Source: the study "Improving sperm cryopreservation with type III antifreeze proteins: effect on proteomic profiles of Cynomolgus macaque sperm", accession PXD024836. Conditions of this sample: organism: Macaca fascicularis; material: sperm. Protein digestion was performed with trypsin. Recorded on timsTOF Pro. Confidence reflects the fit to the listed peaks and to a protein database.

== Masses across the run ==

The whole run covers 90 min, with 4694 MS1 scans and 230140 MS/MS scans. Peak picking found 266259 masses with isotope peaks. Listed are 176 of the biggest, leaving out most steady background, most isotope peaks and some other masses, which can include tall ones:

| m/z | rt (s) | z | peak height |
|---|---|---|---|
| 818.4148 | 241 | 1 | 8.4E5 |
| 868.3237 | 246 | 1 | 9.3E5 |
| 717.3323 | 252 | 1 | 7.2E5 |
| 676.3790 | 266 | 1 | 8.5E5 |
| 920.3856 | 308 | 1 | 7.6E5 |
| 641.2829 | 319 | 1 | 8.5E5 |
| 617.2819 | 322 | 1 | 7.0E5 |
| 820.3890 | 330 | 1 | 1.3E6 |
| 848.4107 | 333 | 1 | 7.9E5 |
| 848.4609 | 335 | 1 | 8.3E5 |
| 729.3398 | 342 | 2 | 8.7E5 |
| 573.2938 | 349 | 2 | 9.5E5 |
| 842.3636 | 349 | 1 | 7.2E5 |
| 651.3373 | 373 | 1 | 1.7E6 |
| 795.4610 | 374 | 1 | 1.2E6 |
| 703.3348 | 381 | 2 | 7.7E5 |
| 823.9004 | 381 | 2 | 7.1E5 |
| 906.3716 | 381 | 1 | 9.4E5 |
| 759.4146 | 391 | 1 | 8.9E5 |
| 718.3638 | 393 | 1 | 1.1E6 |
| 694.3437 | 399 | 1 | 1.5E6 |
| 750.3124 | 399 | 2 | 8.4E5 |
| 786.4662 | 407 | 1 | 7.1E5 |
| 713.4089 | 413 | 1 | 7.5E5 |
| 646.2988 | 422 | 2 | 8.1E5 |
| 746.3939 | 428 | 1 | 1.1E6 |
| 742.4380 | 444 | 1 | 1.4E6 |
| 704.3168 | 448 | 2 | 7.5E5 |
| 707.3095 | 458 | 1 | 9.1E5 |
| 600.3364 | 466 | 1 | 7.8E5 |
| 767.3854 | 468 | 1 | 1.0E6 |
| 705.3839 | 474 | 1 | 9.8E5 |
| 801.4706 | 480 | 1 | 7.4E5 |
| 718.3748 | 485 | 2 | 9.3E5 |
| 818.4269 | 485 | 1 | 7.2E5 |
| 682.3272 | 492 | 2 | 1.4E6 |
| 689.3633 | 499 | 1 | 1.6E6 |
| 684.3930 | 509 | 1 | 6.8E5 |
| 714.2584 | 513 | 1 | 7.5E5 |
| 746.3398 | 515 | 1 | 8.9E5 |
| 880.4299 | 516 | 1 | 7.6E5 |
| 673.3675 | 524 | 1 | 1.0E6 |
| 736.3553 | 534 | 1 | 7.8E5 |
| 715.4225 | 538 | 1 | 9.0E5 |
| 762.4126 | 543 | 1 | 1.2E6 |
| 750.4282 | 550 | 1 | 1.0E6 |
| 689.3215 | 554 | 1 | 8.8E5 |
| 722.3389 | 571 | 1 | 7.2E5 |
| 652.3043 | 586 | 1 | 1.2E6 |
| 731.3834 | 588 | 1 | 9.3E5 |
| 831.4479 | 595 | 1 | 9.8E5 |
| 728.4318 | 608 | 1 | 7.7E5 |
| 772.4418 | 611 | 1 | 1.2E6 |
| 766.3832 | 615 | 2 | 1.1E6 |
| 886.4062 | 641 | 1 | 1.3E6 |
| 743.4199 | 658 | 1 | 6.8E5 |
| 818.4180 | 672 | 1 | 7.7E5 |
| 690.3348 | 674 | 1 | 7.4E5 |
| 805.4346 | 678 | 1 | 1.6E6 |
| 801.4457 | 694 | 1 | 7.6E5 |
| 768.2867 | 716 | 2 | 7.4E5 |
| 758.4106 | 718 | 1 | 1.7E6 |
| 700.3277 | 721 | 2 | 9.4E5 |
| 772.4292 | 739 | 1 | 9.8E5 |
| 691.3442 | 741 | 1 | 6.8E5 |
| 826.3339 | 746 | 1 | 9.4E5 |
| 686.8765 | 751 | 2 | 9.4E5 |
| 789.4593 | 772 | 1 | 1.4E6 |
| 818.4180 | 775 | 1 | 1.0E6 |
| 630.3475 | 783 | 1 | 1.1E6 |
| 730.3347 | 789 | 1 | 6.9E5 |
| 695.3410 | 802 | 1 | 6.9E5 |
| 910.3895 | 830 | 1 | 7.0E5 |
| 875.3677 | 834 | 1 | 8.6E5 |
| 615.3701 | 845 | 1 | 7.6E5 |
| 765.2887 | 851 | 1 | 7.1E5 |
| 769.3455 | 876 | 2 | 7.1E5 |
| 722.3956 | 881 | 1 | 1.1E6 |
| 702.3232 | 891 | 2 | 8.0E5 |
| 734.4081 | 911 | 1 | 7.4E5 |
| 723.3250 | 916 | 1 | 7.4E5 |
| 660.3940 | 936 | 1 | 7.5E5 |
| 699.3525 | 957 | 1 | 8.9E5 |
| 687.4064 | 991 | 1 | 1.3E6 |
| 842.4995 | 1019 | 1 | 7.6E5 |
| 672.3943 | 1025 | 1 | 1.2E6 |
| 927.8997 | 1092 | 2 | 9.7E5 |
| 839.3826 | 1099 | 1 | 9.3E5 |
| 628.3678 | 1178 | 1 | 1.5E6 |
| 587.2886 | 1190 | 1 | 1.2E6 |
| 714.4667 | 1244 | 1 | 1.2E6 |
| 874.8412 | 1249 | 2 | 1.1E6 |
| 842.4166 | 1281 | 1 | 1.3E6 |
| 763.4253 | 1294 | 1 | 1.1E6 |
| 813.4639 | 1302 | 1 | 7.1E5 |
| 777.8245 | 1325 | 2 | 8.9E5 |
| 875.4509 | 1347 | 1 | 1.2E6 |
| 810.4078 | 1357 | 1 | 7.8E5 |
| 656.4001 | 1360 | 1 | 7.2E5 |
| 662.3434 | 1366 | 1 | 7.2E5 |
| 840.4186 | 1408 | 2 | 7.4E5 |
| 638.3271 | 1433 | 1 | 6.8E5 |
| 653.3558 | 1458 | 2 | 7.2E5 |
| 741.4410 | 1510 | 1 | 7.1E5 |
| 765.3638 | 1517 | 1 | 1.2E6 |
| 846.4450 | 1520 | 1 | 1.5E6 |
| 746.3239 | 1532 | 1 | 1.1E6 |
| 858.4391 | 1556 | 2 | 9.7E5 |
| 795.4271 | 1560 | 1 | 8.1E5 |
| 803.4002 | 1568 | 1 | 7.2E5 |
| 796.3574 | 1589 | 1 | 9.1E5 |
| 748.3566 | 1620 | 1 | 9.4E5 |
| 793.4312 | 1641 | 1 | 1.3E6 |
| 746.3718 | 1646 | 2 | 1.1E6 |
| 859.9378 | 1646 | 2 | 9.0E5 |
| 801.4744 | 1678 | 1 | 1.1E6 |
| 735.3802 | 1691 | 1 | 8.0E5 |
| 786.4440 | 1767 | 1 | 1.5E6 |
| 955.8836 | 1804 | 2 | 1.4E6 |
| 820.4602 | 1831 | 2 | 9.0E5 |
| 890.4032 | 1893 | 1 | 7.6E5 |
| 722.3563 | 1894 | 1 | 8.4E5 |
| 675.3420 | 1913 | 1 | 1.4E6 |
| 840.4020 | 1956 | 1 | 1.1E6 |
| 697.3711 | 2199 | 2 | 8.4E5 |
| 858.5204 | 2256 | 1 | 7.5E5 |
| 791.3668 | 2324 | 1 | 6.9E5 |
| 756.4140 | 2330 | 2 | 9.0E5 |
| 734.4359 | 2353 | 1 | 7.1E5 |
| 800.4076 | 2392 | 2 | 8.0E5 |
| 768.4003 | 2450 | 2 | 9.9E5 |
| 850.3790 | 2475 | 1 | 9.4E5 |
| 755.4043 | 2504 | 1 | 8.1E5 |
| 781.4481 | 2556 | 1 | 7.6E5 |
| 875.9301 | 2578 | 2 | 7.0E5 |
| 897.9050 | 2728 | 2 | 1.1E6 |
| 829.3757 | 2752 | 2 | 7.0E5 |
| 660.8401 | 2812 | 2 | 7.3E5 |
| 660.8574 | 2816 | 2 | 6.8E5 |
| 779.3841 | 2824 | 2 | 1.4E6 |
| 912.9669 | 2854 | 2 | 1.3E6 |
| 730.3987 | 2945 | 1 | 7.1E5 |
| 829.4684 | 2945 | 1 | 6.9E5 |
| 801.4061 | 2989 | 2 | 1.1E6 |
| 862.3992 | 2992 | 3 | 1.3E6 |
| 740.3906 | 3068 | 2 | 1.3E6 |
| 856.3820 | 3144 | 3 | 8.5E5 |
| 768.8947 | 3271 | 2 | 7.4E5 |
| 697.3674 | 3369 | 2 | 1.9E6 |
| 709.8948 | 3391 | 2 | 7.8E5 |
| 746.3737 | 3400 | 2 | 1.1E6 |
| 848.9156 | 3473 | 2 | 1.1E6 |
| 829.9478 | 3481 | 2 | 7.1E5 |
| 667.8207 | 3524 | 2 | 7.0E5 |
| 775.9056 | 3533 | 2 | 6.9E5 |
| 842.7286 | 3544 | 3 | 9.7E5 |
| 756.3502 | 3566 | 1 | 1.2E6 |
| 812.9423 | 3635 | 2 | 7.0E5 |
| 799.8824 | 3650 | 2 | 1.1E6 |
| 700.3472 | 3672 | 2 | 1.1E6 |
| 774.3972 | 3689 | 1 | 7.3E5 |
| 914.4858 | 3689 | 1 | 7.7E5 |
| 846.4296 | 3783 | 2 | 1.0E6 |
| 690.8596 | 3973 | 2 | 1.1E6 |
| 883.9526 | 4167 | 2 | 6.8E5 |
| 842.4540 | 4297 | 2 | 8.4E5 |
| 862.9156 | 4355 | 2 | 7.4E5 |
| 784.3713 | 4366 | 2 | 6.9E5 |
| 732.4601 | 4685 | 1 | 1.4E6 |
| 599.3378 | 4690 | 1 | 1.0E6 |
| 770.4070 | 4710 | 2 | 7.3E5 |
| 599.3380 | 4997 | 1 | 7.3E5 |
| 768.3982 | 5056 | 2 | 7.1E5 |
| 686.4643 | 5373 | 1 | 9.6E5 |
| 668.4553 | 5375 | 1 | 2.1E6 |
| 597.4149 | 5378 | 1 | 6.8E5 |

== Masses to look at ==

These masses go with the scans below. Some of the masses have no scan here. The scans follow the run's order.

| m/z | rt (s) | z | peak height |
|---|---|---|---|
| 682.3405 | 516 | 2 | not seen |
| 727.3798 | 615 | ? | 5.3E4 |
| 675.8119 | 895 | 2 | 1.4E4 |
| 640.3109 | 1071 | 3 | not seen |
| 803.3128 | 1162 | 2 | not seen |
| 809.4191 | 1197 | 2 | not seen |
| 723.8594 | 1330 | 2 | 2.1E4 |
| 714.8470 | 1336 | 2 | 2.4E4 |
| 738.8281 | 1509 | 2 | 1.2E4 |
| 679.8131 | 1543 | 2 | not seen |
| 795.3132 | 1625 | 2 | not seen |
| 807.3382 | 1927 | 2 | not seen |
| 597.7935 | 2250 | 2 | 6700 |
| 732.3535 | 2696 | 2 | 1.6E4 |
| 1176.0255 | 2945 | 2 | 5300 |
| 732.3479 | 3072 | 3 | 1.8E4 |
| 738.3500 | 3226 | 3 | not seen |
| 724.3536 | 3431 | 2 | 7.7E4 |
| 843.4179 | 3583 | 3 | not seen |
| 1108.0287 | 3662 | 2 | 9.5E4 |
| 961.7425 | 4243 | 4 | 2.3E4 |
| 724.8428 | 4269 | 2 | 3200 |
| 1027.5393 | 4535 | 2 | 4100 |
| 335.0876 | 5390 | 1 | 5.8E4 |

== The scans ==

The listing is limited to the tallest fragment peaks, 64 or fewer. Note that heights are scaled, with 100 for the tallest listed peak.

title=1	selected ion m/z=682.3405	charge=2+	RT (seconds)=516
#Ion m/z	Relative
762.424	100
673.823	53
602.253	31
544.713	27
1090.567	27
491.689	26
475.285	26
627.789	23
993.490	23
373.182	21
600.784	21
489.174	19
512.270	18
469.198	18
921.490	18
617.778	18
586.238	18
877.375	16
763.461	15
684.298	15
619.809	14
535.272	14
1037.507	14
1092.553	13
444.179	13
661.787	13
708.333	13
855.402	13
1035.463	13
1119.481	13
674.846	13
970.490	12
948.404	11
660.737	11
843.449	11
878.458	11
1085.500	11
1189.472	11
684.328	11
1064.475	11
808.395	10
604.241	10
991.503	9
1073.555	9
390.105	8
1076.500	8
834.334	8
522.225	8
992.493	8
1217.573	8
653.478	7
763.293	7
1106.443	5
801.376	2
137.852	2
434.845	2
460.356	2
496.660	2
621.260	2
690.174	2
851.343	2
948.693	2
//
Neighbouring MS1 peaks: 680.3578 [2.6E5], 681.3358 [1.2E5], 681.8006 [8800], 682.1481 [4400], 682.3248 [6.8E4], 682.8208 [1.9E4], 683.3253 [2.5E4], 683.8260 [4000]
Annotation: 762.424 y6+, 991.503 y8+, 1090.567 y9+, 373.182 b3+, 602.253 b5+, 855.402 b7+, 1217.573 b10+, 1073.555 y9-NH3+, 600.784 b10-NH3++, 673.823 prec-NH3++
Match: C(cam)LVNDPRPQHK (near certain)

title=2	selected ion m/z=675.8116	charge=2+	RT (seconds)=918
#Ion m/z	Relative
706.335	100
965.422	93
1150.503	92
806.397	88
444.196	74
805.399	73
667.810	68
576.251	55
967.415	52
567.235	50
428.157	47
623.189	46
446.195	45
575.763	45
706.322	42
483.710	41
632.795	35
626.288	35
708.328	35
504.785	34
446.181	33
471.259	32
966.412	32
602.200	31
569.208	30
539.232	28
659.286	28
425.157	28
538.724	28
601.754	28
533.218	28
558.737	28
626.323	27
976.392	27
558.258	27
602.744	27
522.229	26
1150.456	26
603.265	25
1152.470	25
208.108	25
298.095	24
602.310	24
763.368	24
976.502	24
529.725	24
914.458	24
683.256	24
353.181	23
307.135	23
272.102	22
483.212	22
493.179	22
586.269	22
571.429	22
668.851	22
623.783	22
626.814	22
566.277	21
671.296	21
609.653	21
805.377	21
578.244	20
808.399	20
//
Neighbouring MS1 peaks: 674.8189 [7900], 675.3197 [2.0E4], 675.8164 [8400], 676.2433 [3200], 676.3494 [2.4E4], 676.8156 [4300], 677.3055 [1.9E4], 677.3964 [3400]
Annotation: 307.135 y2+, 444.196 y3+, 706.335 y5+, 805.399 y6+, 965.422 y7+, 483.212 y7++, 1150.503 y9+, 575.763 y9++, 538.724 y8-NH3++, 567.235 y9-NH3++, 623.783 y10-NH3++
Match: SLGQC(cam)VYVHC(cam)K (near certain)

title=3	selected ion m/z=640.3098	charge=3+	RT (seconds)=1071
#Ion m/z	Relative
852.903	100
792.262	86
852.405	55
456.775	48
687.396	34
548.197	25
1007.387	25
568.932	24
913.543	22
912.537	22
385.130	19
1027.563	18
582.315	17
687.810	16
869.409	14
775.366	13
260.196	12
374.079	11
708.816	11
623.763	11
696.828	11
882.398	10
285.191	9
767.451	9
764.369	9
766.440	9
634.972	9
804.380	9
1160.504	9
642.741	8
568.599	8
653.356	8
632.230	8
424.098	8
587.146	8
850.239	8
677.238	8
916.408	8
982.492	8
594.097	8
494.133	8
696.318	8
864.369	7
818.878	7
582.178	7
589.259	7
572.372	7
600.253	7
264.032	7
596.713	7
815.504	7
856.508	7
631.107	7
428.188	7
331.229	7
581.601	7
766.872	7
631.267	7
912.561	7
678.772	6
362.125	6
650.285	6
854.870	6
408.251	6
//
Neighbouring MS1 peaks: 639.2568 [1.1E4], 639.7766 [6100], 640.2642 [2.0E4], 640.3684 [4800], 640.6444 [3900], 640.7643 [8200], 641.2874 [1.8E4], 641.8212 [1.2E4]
Annotation: 260.196 y2+, 331.229 y3+, 572.372 y5+, 687.396 y6+, 815.504 y7+, 408.251 y7++, 912.561 y8+, 456.775 y8++, 1027.563 y9+, 775.366 y13++, 852.405 y15++, 600.253 b6+, 1007.387 b9+, 285.191 a3+, 385.130 internal PGDD, 548.197 internal PGDDY, 582.315 internal PKDLQ, 653.356 internal PKDLQA, 677.238 internal PGDDYE, 852.903 y15++ isotope
Match: SKPGDDYEDPKDLQAIK (near certain)

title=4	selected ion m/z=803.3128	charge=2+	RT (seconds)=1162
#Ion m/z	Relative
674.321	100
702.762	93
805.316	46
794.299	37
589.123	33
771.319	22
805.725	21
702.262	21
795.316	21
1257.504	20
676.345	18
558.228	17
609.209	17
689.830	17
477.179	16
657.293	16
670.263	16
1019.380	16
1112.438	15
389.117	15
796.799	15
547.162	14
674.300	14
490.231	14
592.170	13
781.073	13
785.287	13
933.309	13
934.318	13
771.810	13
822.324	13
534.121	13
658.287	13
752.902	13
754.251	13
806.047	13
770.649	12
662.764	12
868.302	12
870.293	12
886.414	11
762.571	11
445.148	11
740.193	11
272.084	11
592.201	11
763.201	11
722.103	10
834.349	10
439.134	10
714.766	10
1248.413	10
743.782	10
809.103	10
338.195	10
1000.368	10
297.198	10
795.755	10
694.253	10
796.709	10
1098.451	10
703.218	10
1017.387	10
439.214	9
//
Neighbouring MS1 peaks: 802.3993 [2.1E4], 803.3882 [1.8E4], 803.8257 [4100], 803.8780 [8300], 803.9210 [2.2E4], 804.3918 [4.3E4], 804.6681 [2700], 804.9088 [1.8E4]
Annotation: 490.231 y3+, 674.321 y5+, 834.349 y6+, 1112.438 y8+, 702.262 y11++, 609.209 b6+, 657.293 y5-NH3+, 670.263 y11-CH4SO++, 743.782 y12-H2O++, 868.302 b8-CH4SO+, 771.319 prec-CH4SO++, 794.299 prec-H2O++
Match: TTM(ox)GSDYC(cam)PSEWR (very likely)

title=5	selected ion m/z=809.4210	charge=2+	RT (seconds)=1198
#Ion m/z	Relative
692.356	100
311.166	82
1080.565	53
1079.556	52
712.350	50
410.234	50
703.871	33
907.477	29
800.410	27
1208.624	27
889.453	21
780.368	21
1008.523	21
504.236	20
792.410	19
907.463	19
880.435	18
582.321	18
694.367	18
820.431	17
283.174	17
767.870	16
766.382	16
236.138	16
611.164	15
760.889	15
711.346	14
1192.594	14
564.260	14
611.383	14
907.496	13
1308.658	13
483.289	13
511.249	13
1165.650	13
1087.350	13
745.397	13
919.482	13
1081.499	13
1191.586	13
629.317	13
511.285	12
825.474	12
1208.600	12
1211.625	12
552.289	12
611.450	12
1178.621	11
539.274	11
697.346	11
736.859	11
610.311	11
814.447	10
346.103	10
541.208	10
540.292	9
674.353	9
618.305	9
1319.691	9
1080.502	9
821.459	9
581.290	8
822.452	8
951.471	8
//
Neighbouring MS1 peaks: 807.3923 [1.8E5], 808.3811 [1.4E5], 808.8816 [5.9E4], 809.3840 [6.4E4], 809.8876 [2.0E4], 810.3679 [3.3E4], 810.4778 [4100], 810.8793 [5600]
Annotation: 692.356 y6+, 820.431 y7+, 907.477 y8+, 1008.523 y9+, 1079.556 y10+, 540.292 y10++, 1208.624 y11+, 703.871 y13++, 760.889 y14++, 311.166 b3+, 410.234 b4+, 539.274 b5+, 610.311 b6+, 711.346 b7+, 1080.565 b11+, 674.353 y6-H2O+, 889.453 y8-H2O+, 1191.586 y11-NH3+, 780.368 b8-H2O+, 283.174 a3+, 582.321 a6+, 800.410 prec-H2O++, 1192.594 y11-NH3+ isotope
Match: PNVVEATSKPGLYDK (near certain)

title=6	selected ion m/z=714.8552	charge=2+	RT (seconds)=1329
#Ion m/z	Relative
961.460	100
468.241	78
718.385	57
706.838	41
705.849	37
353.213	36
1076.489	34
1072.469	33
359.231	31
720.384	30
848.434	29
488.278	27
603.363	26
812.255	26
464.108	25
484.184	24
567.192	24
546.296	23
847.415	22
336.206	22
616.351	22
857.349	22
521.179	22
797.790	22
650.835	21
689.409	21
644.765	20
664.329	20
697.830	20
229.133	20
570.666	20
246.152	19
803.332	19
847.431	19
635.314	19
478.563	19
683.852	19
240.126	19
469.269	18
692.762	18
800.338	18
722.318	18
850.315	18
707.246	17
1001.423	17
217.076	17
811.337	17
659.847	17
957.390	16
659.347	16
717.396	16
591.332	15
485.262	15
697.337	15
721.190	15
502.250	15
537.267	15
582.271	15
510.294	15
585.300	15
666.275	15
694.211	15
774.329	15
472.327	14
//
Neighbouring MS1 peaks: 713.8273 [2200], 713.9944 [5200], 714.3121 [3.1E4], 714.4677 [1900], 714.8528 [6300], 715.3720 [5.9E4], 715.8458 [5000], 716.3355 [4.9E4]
Annotation: 246.152 y2+, 359.231 y3+, 472.327 y4+, 603.363 y5+, 718.385 y6+, 847.431 y7+, 961.460 y8+, 1076.489 y9+, 659.347 y11++, 353.213 b3+, 468.241 b4+, 957.390 b8+, 229.133 y2-NH3+, 650.835 y11-NH3++, 705.849 prec-H2O++, 659.847 y11++ isotope
Match: (pyro)-EKLDNEDMIIAR (very likely)

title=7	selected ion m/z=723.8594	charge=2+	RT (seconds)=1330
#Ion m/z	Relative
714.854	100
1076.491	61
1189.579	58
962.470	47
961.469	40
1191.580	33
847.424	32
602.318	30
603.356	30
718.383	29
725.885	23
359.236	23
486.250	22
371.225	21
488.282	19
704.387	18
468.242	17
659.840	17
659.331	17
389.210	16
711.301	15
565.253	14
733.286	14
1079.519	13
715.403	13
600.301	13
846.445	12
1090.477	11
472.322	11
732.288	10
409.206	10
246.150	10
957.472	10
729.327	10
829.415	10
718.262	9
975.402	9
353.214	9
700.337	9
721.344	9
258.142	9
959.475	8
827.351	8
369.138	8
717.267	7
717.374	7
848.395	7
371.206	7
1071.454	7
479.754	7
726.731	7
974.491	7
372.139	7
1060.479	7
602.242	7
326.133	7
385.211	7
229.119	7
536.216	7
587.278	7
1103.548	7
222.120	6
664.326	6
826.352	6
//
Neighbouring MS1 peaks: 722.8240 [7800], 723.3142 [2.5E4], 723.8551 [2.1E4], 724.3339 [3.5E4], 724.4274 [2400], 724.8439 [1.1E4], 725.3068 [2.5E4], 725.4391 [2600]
Compared with scan 6, this peptide measures about 18.01 Da heavier. Recurring here: scan 6's y2+, y3+, y4+, y5+, y6+, y7+, y8+ and y9+. Moved by the same mass: scan 6's b3+ to 371.225, b4+ to 486.250, b8+ to 975.402.
Annotation: 246.150 y2+, 359.236 y3+, 472.322 y4+, 603.356 y5+, 718.383 y6+, 847.424 y7+, 961.469 y8+, 1076.491 y9+, 1189.579 y10+, 659.331 y11++, 258.142 b2+, 371.225 b3+, 486.250 b4+, 600.301 b5+, 729.327 b6+, 975.402 b8+, 829.415 y7-H2O+, 353.214 b3-H2O+, 468.242 b4-H2O+, 826.352 b7-H2O+, 1071.454 b9-NH3+, 714.854 prec-H2O++, 962.470 y8+ isotope
Match: EKLDNEDMIIAR (near certain)
Apparently also in the isolation window: EVDEQMLNVQNK, 2+, precursor 723.84. Ions: 389.210 y3+, 602.318 y5+, 715.403 y6+, 846.445 y7+

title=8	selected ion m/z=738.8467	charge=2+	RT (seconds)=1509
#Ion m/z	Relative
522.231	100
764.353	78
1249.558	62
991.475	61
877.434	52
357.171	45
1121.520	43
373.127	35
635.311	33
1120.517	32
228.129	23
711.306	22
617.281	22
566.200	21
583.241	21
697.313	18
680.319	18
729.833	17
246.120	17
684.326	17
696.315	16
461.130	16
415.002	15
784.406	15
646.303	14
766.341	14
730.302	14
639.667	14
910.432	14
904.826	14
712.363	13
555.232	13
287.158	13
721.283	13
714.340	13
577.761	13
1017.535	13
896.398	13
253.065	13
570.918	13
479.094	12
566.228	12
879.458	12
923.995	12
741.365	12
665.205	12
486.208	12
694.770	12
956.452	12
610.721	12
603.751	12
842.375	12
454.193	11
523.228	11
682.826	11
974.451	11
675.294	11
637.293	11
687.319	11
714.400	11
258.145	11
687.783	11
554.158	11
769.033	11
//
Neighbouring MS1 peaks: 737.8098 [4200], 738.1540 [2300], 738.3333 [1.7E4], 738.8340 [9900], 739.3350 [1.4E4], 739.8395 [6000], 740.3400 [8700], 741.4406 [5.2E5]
Annotation: 522.231 y4+, 635.311 y5+, 764.353 y6+, 877.434 y7+, 991.475 y8+, 1120.517 y9+, 1249.558 y10+, 228.129 b2+, 357.171 b3+, 842.375 b7+, 258.145 y2-NH3+, 974.451 y8-NH3+, 696.315 b6-NH3+, 729.833 prec-H2O++, 1121.520 y9+ isotope
Match: NLEENIEIC(cam)SQK (near certain)

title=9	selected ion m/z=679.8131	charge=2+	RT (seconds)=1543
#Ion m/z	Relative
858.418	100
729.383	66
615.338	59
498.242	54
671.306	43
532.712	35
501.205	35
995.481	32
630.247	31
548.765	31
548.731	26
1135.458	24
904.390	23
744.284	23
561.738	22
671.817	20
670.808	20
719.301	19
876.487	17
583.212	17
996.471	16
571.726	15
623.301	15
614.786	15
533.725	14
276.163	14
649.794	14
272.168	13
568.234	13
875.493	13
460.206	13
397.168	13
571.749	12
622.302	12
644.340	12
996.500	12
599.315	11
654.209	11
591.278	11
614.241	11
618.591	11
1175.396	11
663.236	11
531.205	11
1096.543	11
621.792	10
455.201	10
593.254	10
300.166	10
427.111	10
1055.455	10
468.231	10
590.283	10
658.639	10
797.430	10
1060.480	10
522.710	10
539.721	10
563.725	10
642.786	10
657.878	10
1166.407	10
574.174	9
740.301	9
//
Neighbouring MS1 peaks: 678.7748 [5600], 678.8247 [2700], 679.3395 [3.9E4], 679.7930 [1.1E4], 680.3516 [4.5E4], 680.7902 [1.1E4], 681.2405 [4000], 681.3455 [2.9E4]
Annotation: 276.163 y2+, 615.338 y5+, 729.383 y6+, 858.418 y7+, 995.481 y8+, 498.242 y8++, 1096.543 y9+, 548.765 y9++, 622.302 y10++, 501.205 b4+, 630.247 b5+, 744.284 b6+, 533.725 b9-NH3++, 670.808 prec-H2O++, 671.306 prec-NH3++
Match: DFTHENPLETR (near certain)

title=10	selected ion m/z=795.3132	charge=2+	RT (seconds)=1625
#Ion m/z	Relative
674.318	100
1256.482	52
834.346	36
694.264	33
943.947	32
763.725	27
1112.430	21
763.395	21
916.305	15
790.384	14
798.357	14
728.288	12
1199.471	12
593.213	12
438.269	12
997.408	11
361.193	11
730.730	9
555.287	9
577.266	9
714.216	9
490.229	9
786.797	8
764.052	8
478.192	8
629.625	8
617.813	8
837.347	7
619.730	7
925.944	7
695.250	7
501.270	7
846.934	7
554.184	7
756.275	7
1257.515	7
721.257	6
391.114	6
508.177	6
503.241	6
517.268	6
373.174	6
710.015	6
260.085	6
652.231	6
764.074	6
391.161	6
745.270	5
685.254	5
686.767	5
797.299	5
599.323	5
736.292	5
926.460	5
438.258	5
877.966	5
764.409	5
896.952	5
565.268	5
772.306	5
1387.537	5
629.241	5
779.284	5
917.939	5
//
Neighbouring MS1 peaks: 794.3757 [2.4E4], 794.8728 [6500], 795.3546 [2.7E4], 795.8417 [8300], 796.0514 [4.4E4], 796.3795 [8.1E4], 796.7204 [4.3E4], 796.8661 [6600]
Relative to scan 4, this peptide measures about 16.00 Da lighter. Shared peaks include scan 4's y3+, y5+, y6+ and y8+. Shifted by that mass, divided by the ion's charge: scan 4's b6+ to 593.213, y11++ to 694.264.
Annotation: 361.193 y2+, 490.229 y3+, 577.266 y4+, 674.318 y5+, 834.346 y6+, 997.408 y7+, 1112.430 y8+, 1199.471 y9+, 1256.482 y10+, 1387.537 y11+, 694.264 y11++, 391.161 b4+, 478.192 b5+, 593.213 b6+, 756.275 b7+, 916.305 b8+, 685.254 y11-H2O++, 728.288 a7+, 786.797 prec-NH3++, 260.085 internal GSD, 508.177 internal YC(cam)PS
Match: TTMGSDYC(cam)PSEWR (near certain)

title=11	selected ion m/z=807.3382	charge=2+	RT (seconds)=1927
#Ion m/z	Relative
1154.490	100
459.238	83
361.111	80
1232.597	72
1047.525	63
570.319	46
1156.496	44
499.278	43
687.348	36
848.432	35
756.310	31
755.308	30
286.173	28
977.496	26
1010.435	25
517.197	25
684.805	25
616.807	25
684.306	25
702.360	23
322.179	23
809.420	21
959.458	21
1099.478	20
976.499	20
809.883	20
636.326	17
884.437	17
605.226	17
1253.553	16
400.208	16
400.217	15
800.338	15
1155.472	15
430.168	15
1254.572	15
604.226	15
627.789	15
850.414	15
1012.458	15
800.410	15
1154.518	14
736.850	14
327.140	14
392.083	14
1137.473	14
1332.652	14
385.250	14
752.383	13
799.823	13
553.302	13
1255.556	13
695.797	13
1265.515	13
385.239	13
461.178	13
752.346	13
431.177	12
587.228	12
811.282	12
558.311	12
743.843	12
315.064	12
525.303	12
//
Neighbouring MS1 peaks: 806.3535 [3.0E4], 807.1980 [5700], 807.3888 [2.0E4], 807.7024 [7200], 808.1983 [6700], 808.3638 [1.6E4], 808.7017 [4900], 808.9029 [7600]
Annotation: 322.179 y2+, 459.238 y3+, 558.311 y4+, 687.348 y5+, 850.414 y6+, 1010.435 y7+, 1154.490 y9+, 1253.553 y10+, 684.306 y11++, 361.111 b3+, 517.197 b5+, 604.226 b6+, 1137.473 y9-NH3+, 684.805 y11++ isotope
Match: DMNVGSC(cam)YEVHFR (near certain)

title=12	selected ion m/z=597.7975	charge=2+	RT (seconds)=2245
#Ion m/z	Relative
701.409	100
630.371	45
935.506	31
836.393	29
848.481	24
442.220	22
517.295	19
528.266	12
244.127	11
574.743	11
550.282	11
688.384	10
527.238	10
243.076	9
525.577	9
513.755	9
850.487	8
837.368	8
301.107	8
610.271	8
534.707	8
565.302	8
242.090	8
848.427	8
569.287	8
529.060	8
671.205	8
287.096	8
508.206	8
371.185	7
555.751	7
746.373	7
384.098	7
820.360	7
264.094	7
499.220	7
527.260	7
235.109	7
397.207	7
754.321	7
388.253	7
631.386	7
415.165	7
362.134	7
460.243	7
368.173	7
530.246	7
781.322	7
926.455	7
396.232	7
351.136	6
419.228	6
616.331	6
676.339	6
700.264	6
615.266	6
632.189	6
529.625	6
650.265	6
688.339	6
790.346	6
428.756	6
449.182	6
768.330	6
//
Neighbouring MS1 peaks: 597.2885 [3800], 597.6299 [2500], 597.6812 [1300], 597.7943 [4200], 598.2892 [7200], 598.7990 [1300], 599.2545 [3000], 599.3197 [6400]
Annotation: 388.253 y3+, 517.295 y4+, 630.371 y5+, 701.409 y6+, 848.481 y7+, 935.506 y8+, 419.228 internal SFAL
Match: DGSSFALEQLK (near certain)

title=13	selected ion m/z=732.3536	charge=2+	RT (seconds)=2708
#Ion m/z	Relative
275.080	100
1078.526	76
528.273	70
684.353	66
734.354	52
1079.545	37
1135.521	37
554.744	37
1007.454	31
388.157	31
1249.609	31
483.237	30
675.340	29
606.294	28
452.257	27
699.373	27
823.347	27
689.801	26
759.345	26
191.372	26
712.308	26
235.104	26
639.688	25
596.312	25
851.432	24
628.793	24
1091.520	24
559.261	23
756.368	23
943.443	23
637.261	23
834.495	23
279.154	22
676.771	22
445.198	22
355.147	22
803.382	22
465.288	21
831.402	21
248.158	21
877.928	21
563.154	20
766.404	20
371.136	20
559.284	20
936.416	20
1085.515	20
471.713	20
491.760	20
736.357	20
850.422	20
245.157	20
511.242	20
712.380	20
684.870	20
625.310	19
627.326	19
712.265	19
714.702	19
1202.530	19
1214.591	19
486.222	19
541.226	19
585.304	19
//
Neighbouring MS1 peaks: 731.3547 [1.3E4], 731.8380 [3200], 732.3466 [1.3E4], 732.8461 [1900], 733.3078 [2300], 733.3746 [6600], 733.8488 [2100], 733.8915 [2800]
Annotation: 637.261 y5+, 823.347 y6+, 936.416 y7+, 1007.454 y8+, 1135.521 y9+, 675.340 y11++, 528.273 b5+, 759.345 y6-CH4SO+, 559.261 y9-H2O++, 511.242 b5-NH3+, 1202.530 b10-H2O+
Match: NTLQAIWMM(ox)DPK (toss-up); or NTLQAIWM(ox)MDPK (toss-up)

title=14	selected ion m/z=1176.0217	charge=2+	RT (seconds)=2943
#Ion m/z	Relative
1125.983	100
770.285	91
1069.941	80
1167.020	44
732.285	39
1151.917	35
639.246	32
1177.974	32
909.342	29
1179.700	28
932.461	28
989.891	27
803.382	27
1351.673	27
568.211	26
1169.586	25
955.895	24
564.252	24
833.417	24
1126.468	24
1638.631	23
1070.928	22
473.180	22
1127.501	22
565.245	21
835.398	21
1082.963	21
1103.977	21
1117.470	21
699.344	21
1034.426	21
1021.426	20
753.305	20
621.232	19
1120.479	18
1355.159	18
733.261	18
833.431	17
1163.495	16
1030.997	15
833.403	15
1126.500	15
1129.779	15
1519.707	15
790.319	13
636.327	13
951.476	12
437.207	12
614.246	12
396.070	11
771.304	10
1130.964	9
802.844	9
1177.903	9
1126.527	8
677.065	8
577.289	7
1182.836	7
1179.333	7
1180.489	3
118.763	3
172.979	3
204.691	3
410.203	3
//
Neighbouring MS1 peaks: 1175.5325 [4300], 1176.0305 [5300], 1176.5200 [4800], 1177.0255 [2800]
Annotation: nothing assigned
Match: no peptide assigned

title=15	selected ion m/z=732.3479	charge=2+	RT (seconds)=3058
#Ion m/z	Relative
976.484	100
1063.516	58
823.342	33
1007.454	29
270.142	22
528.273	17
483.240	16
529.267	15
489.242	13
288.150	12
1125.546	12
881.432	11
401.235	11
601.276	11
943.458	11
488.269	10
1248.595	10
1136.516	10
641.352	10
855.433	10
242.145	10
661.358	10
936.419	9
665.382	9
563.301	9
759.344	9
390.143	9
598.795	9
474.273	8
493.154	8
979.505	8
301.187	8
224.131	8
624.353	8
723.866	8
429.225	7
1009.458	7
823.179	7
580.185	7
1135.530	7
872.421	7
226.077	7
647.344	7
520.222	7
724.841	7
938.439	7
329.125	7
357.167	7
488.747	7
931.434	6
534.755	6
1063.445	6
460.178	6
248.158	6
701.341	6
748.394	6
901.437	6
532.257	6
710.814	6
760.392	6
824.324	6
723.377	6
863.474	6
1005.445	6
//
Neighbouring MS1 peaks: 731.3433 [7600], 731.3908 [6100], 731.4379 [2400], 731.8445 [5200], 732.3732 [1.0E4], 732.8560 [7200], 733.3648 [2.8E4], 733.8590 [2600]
Annotation: 823.342 y6+, 936.419 y7+, 1007.454 y8+, 1248.595 y10+, 528.273 b5+, 641.352 b6+, 759.344 y6-CH4SO+, 872.421 y7-CH4SO+, 943.458 y8-CH4SO+, 301.187 a3+
Match: NTLQAIWMM(ox)DPK (toss-up); or NTLQAIWM(ox)MDPK (toss-up)

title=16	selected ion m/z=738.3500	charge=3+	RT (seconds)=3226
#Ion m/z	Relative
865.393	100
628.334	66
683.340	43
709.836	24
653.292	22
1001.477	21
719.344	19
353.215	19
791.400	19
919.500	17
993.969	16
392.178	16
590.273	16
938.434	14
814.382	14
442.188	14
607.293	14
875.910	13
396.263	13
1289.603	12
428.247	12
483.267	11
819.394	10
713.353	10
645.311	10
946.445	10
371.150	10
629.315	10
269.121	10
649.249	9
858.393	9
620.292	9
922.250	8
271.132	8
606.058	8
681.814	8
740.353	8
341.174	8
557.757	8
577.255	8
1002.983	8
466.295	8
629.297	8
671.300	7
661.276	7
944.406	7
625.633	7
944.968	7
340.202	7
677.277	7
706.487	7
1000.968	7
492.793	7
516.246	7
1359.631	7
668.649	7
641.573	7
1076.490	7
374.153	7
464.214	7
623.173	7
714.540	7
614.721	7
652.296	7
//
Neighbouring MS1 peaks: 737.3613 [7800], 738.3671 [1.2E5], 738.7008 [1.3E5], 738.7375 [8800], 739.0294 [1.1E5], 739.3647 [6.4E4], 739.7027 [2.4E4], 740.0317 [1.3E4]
Annotation: 628.334 y6+, 791.400 y7+, 938.434 y8+, 590.273 y11++, 875.910 y17++, 392.178 b3+, 577.255 b5+, 653.292 y13-H2O++, 709.836 y14-H2O++, 661.276 b6-NH3+, 428.247 internal NTVL
Match: DLYANTVLSGGTT(-h2o)M(ox)YPGIADR (long shot); or DLYANTVLSGGTT(-h2o)M(ox)YPGLADR (long shot); or DLYANTVLSGGT(-h2o)TM(ox)YPGIADR (long shot)

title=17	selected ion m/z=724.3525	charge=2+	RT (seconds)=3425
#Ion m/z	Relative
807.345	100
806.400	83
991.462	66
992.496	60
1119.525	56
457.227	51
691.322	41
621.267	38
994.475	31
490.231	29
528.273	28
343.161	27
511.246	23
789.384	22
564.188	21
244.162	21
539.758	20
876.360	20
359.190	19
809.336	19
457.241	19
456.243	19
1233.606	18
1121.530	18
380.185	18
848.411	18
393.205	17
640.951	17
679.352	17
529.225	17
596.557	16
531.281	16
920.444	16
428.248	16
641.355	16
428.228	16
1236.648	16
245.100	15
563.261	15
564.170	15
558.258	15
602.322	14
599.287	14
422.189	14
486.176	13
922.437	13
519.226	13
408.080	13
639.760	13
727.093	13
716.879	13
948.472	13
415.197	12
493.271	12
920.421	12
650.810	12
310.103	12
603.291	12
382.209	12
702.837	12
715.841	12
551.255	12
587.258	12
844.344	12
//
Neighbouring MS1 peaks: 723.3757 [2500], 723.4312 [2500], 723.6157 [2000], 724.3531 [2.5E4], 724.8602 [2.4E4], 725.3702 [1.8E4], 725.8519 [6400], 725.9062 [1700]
Annotation: 244.162 y2+, 359.190 y3+, 490.231 y4+, 621.267 y5+, 807.345 y6+, 920.444 y7+, 991.462 y8+, 1119.525 y9+, 457.241 b4+, 528.273 b5+, 641.355 b6+, 551.255 y9-H2O++, 511.246 b5-NH3+, 715.841 prec-NH3++, 564.188 internal WMMD
Match: NTLQAIWMMDPK (near certain)

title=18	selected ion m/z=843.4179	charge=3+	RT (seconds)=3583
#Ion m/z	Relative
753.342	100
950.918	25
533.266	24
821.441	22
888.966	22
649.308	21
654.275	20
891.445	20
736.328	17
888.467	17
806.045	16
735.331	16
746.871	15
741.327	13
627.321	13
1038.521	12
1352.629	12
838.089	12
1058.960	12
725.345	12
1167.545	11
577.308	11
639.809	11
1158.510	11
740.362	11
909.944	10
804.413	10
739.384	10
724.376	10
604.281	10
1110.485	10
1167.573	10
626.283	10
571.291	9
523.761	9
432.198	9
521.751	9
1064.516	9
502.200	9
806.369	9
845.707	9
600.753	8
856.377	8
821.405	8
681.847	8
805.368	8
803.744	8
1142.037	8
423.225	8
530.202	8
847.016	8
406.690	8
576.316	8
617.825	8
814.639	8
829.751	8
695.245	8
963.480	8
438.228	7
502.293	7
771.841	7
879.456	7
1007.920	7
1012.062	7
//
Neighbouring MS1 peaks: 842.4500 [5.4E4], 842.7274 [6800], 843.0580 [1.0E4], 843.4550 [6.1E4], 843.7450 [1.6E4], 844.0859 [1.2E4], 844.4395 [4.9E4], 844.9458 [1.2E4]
Annotation: 502.293 y4+, 821.441 y7+, 888.467 y16++, 654.275 b6+, 753.342 b7+, 963.480 b9+, 1064.516 b10+, 617.825 b12++, 681.847 b13++, 1142.037 b21++, 804.413 y7-NH3+, 891.445 y8-NH3+, 1038.521 y9-NH3+, 879.456 y16-H2O++, 735.331 b7-H2O+, 736.328 b7-NH3+, 523.761 b10-H2O++, 626.283 a6+, 725.345 a7+, 888.966 y16++ isotope
Match: THTQDAVPLTLGQE(-h2o)FSGYVQQVK (long shot); or THTQDAVPLTLGQEFS(-h2o)GYVQQVK (long shot); or THTQDAVPLT(-h2o)LGQEFSGYVQQVK (long shot)

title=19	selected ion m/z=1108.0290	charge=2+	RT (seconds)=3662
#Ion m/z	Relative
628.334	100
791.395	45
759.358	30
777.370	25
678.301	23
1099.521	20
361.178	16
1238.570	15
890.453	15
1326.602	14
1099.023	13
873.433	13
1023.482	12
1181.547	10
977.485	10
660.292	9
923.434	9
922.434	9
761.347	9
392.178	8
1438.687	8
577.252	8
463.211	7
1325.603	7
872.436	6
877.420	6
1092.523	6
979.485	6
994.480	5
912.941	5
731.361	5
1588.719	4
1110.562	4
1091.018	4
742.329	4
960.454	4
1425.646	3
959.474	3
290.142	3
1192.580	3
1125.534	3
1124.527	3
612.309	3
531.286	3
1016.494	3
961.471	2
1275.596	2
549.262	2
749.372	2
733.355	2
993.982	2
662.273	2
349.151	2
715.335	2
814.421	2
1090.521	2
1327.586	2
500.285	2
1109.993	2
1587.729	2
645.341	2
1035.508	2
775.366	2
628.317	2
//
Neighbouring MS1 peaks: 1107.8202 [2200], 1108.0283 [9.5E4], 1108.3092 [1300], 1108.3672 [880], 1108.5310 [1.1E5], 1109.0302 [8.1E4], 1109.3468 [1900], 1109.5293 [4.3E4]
Annotation: 290.142 y2+, 361.178 y3+, 531.286 y5+, 628.334 y6+, 791.395 y7+, 922.434 y8+, 1023.482 y9+, 1124.527 y10+, 1181.547 y11+, 1238.570 y12+, 1325.603 y13+, 1438.687 y14+, 993.982 y19++, 392.178 b3+, 463.211 b4+, 577.252 b5+, 678.301 b6+, 777.370 b7+, 890.453 b8+, 977.485 b9+, 1192.580 b12+, 1587.729 b15+, 660.292 b6-H2O+, 759.358 b7-H2O+, 872.436 b8-H2O+, 873.433 b8-NH3+, 959.474 b9-H2O+, 960.454 b9-NH3+, 1016.494 b10-H2O+, 1275.596 b13-H2O+, 549.262 a5+, 749.372 a7+, 1099.023 prec-H2O++, 1099.521 prec-NH3++, 923.434 y8+ isotope, 994.480 y19++ isotope, 1125.534 y10+ isotope
Match: DLYANTVLSGGTTMYPGIADR (likely); or DLYANTVLSGGTTMYPGLADR (long shot)

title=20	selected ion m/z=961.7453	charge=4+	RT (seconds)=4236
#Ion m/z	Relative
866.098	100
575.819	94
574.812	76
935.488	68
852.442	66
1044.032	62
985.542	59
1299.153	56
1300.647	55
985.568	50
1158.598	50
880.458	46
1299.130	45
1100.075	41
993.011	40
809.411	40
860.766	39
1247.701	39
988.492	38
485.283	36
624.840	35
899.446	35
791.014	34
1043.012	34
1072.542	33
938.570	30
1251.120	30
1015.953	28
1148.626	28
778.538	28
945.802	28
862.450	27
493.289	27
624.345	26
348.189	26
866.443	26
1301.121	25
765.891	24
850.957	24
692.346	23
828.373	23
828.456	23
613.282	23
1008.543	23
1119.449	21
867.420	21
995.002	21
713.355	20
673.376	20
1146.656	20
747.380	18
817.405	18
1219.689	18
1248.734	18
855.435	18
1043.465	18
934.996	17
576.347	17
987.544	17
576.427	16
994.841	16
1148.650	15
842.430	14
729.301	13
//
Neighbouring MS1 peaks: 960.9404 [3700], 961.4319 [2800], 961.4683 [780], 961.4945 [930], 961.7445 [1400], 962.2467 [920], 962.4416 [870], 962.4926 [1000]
Annotation: 935.488 y18++, 993.011 y19++, 1100.075 y21++, 1299.130 y25++, 866.443 y25+++, 899.446 y26+++, 673.376 b7+, 985.568 b10+, 493.289 b10++, 1148.626 b11+, 574.812 b11++, 1247.701 b12+, 624.345 b12++, 842.430 y16-H2O++, 348.189 internal AIY, 613.282 internal PADDLT
Match: KGSITSVQAIYVPADDLTDPAPATTFAHLDATTVLSR(cit) (long shot); or KGSITSVQAIYVPADDLTDPAPATTFAHLDATTVLSR isolated at M+1 (long shot)

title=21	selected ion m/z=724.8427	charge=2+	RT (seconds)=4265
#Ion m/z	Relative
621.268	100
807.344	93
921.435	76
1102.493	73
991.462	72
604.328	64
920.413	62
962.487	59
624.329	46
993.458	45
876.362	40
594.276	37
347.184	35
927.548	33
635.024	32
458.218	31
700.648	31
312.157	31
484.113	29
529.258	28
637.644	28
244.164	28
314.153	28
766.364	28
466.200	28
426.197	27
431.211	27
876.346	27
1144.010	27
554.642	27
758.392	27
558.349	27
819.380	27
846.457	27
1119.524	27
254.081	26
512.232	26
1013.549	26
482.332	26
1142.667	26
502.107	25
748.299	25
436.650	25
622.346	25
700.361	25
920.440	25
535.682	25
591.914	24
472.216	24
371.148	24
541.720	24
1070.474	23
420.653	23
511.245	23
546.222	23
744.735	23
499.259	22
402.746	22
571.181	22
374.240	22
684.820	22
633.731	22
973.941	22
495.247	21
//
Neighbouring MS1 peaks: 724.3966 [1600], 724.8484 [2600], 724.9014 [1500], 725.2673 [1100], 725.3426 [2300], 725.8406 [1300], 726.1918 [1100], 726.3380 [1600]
Against scan 17, the neutral mass is about 0.98 Da heavier. Shared peaks include that scan's y2+, y5+, y6+, y7+, y8+ and y9+. Shifted by that mass: scan 17's b4+ to 458.218, b5+ to 529.258.
Annotation: 244.164 y2+, 621.268 y5+, 807.344 y6+, 920.440 y7+, 991.462 y8+, 1119.524 y9+, 458.218 b4+, 529.258 b5+, 472.216 y4-H2O+, 1102.493 y9-NH3+, 312.157 b3-H2O+, 511.245 b5-H2O+, 512.232 b5-NH3+, 624.329 b6-H2O+, 431.211 internal IWM, 499.259 internal QAIW
Match: N(deam)TLQAIWMMDPK (near certain)

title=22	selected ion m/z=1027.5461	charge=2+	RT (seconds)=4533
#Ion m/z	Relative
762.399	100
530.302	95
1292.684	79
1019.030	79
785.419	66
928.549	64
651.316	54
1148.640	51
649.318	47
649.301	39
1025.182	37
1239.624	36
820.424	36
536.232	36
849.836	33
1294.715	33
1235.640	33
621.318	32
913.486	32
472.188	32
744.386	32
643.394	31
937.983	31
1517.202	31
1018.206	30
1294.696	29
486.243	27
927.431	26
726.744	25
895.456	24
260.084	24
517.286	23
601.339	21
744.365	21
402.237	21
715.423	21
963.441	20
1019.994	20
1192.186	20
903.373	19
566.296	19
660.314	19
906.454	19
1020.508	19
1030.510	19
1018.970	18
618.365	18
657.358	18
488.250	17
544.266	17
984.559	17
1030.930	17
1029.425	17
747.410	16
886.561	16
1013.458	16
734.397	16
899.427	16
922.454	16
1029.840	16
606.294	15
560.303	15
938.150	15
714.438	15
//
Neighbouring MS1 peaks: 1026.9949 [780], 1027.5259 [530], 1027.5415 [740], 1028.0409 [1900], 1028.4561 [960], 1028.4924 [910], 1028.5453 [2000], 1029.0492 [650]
Annotation: 530.302 y4+, 643.394 y5+, 928.549 y8+, 1148.640 y10+, 1292.684 y12+, 913.486 y17++, 649.318 b6+, 762.399 b7+, 906.454 b9+, 1239.624 b12+, 744.386 b7-H2O+, 621.318 a6+, 1019.030 prec-NH3++
Match: IDSGLYLGSGYLTAIQNLR (very likely)

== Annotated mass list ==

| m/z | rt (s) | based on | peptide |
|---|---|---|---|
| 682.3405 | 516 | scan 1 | C(cam)LVNDPRPQHK |
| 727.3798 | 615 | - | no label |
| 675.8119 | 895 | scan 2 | SLGQC(cam)VYVHC(cam)K |
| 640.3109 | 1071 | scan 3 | SKPGDDYEDPKDLQAIK |
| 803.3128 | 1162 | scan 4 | TTM(ox)GSDYC(cam)PSEWR |
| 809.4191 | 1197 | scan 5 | PNVVEATSKPGLYDK |
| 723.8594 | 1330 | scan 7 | EKLDNEDMIIAR |
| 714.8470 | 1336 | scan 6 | (pyro)-EKLDNEDMIIAR |
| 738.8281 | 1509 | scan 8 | NLEENIEIC(cam)SQK |
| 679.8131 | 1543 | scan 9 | DFTHENPLETR |
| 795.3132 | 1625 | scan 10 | TTMGSDYC(cam)PSEWR |
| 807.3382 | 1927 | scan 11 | DMNVGSC(cam)YEVHFR |
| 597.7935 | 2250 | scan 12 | DGSSFALEQLK |
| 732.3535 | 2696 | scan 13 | NTLQAIWMM(ox)DPK (site uncertain) |
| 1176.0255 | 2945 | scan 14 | no label |
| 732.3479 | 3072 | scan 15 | NTLQAIWMM(ox)DPK (site uncertain) |
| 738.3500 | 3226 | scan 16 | DLYANTVLSGGTT(-h2o)M(ox)YPGIADR (only a guess) |
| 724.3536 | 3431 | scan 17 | NTLQAIWMMDPK |
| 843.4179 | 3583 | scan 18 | THTQDAVPLTLGQE(-h2o)FSGYVQQVK (only a guess) |
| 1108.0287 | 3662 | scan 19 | DLYANTVLSGGTTMYPGIADR (I or L uncertain) |
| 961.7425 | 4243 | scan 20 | KGSITSVQAIYVPADDLTDPAPATTFAHLDATTVLSR(cit) (only a guess) |
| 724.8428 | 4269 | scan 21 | N(deam)TLQAIWMMDPK |
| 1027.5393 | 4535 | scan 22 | IDSGLYLGSGYLTAIQNLR |
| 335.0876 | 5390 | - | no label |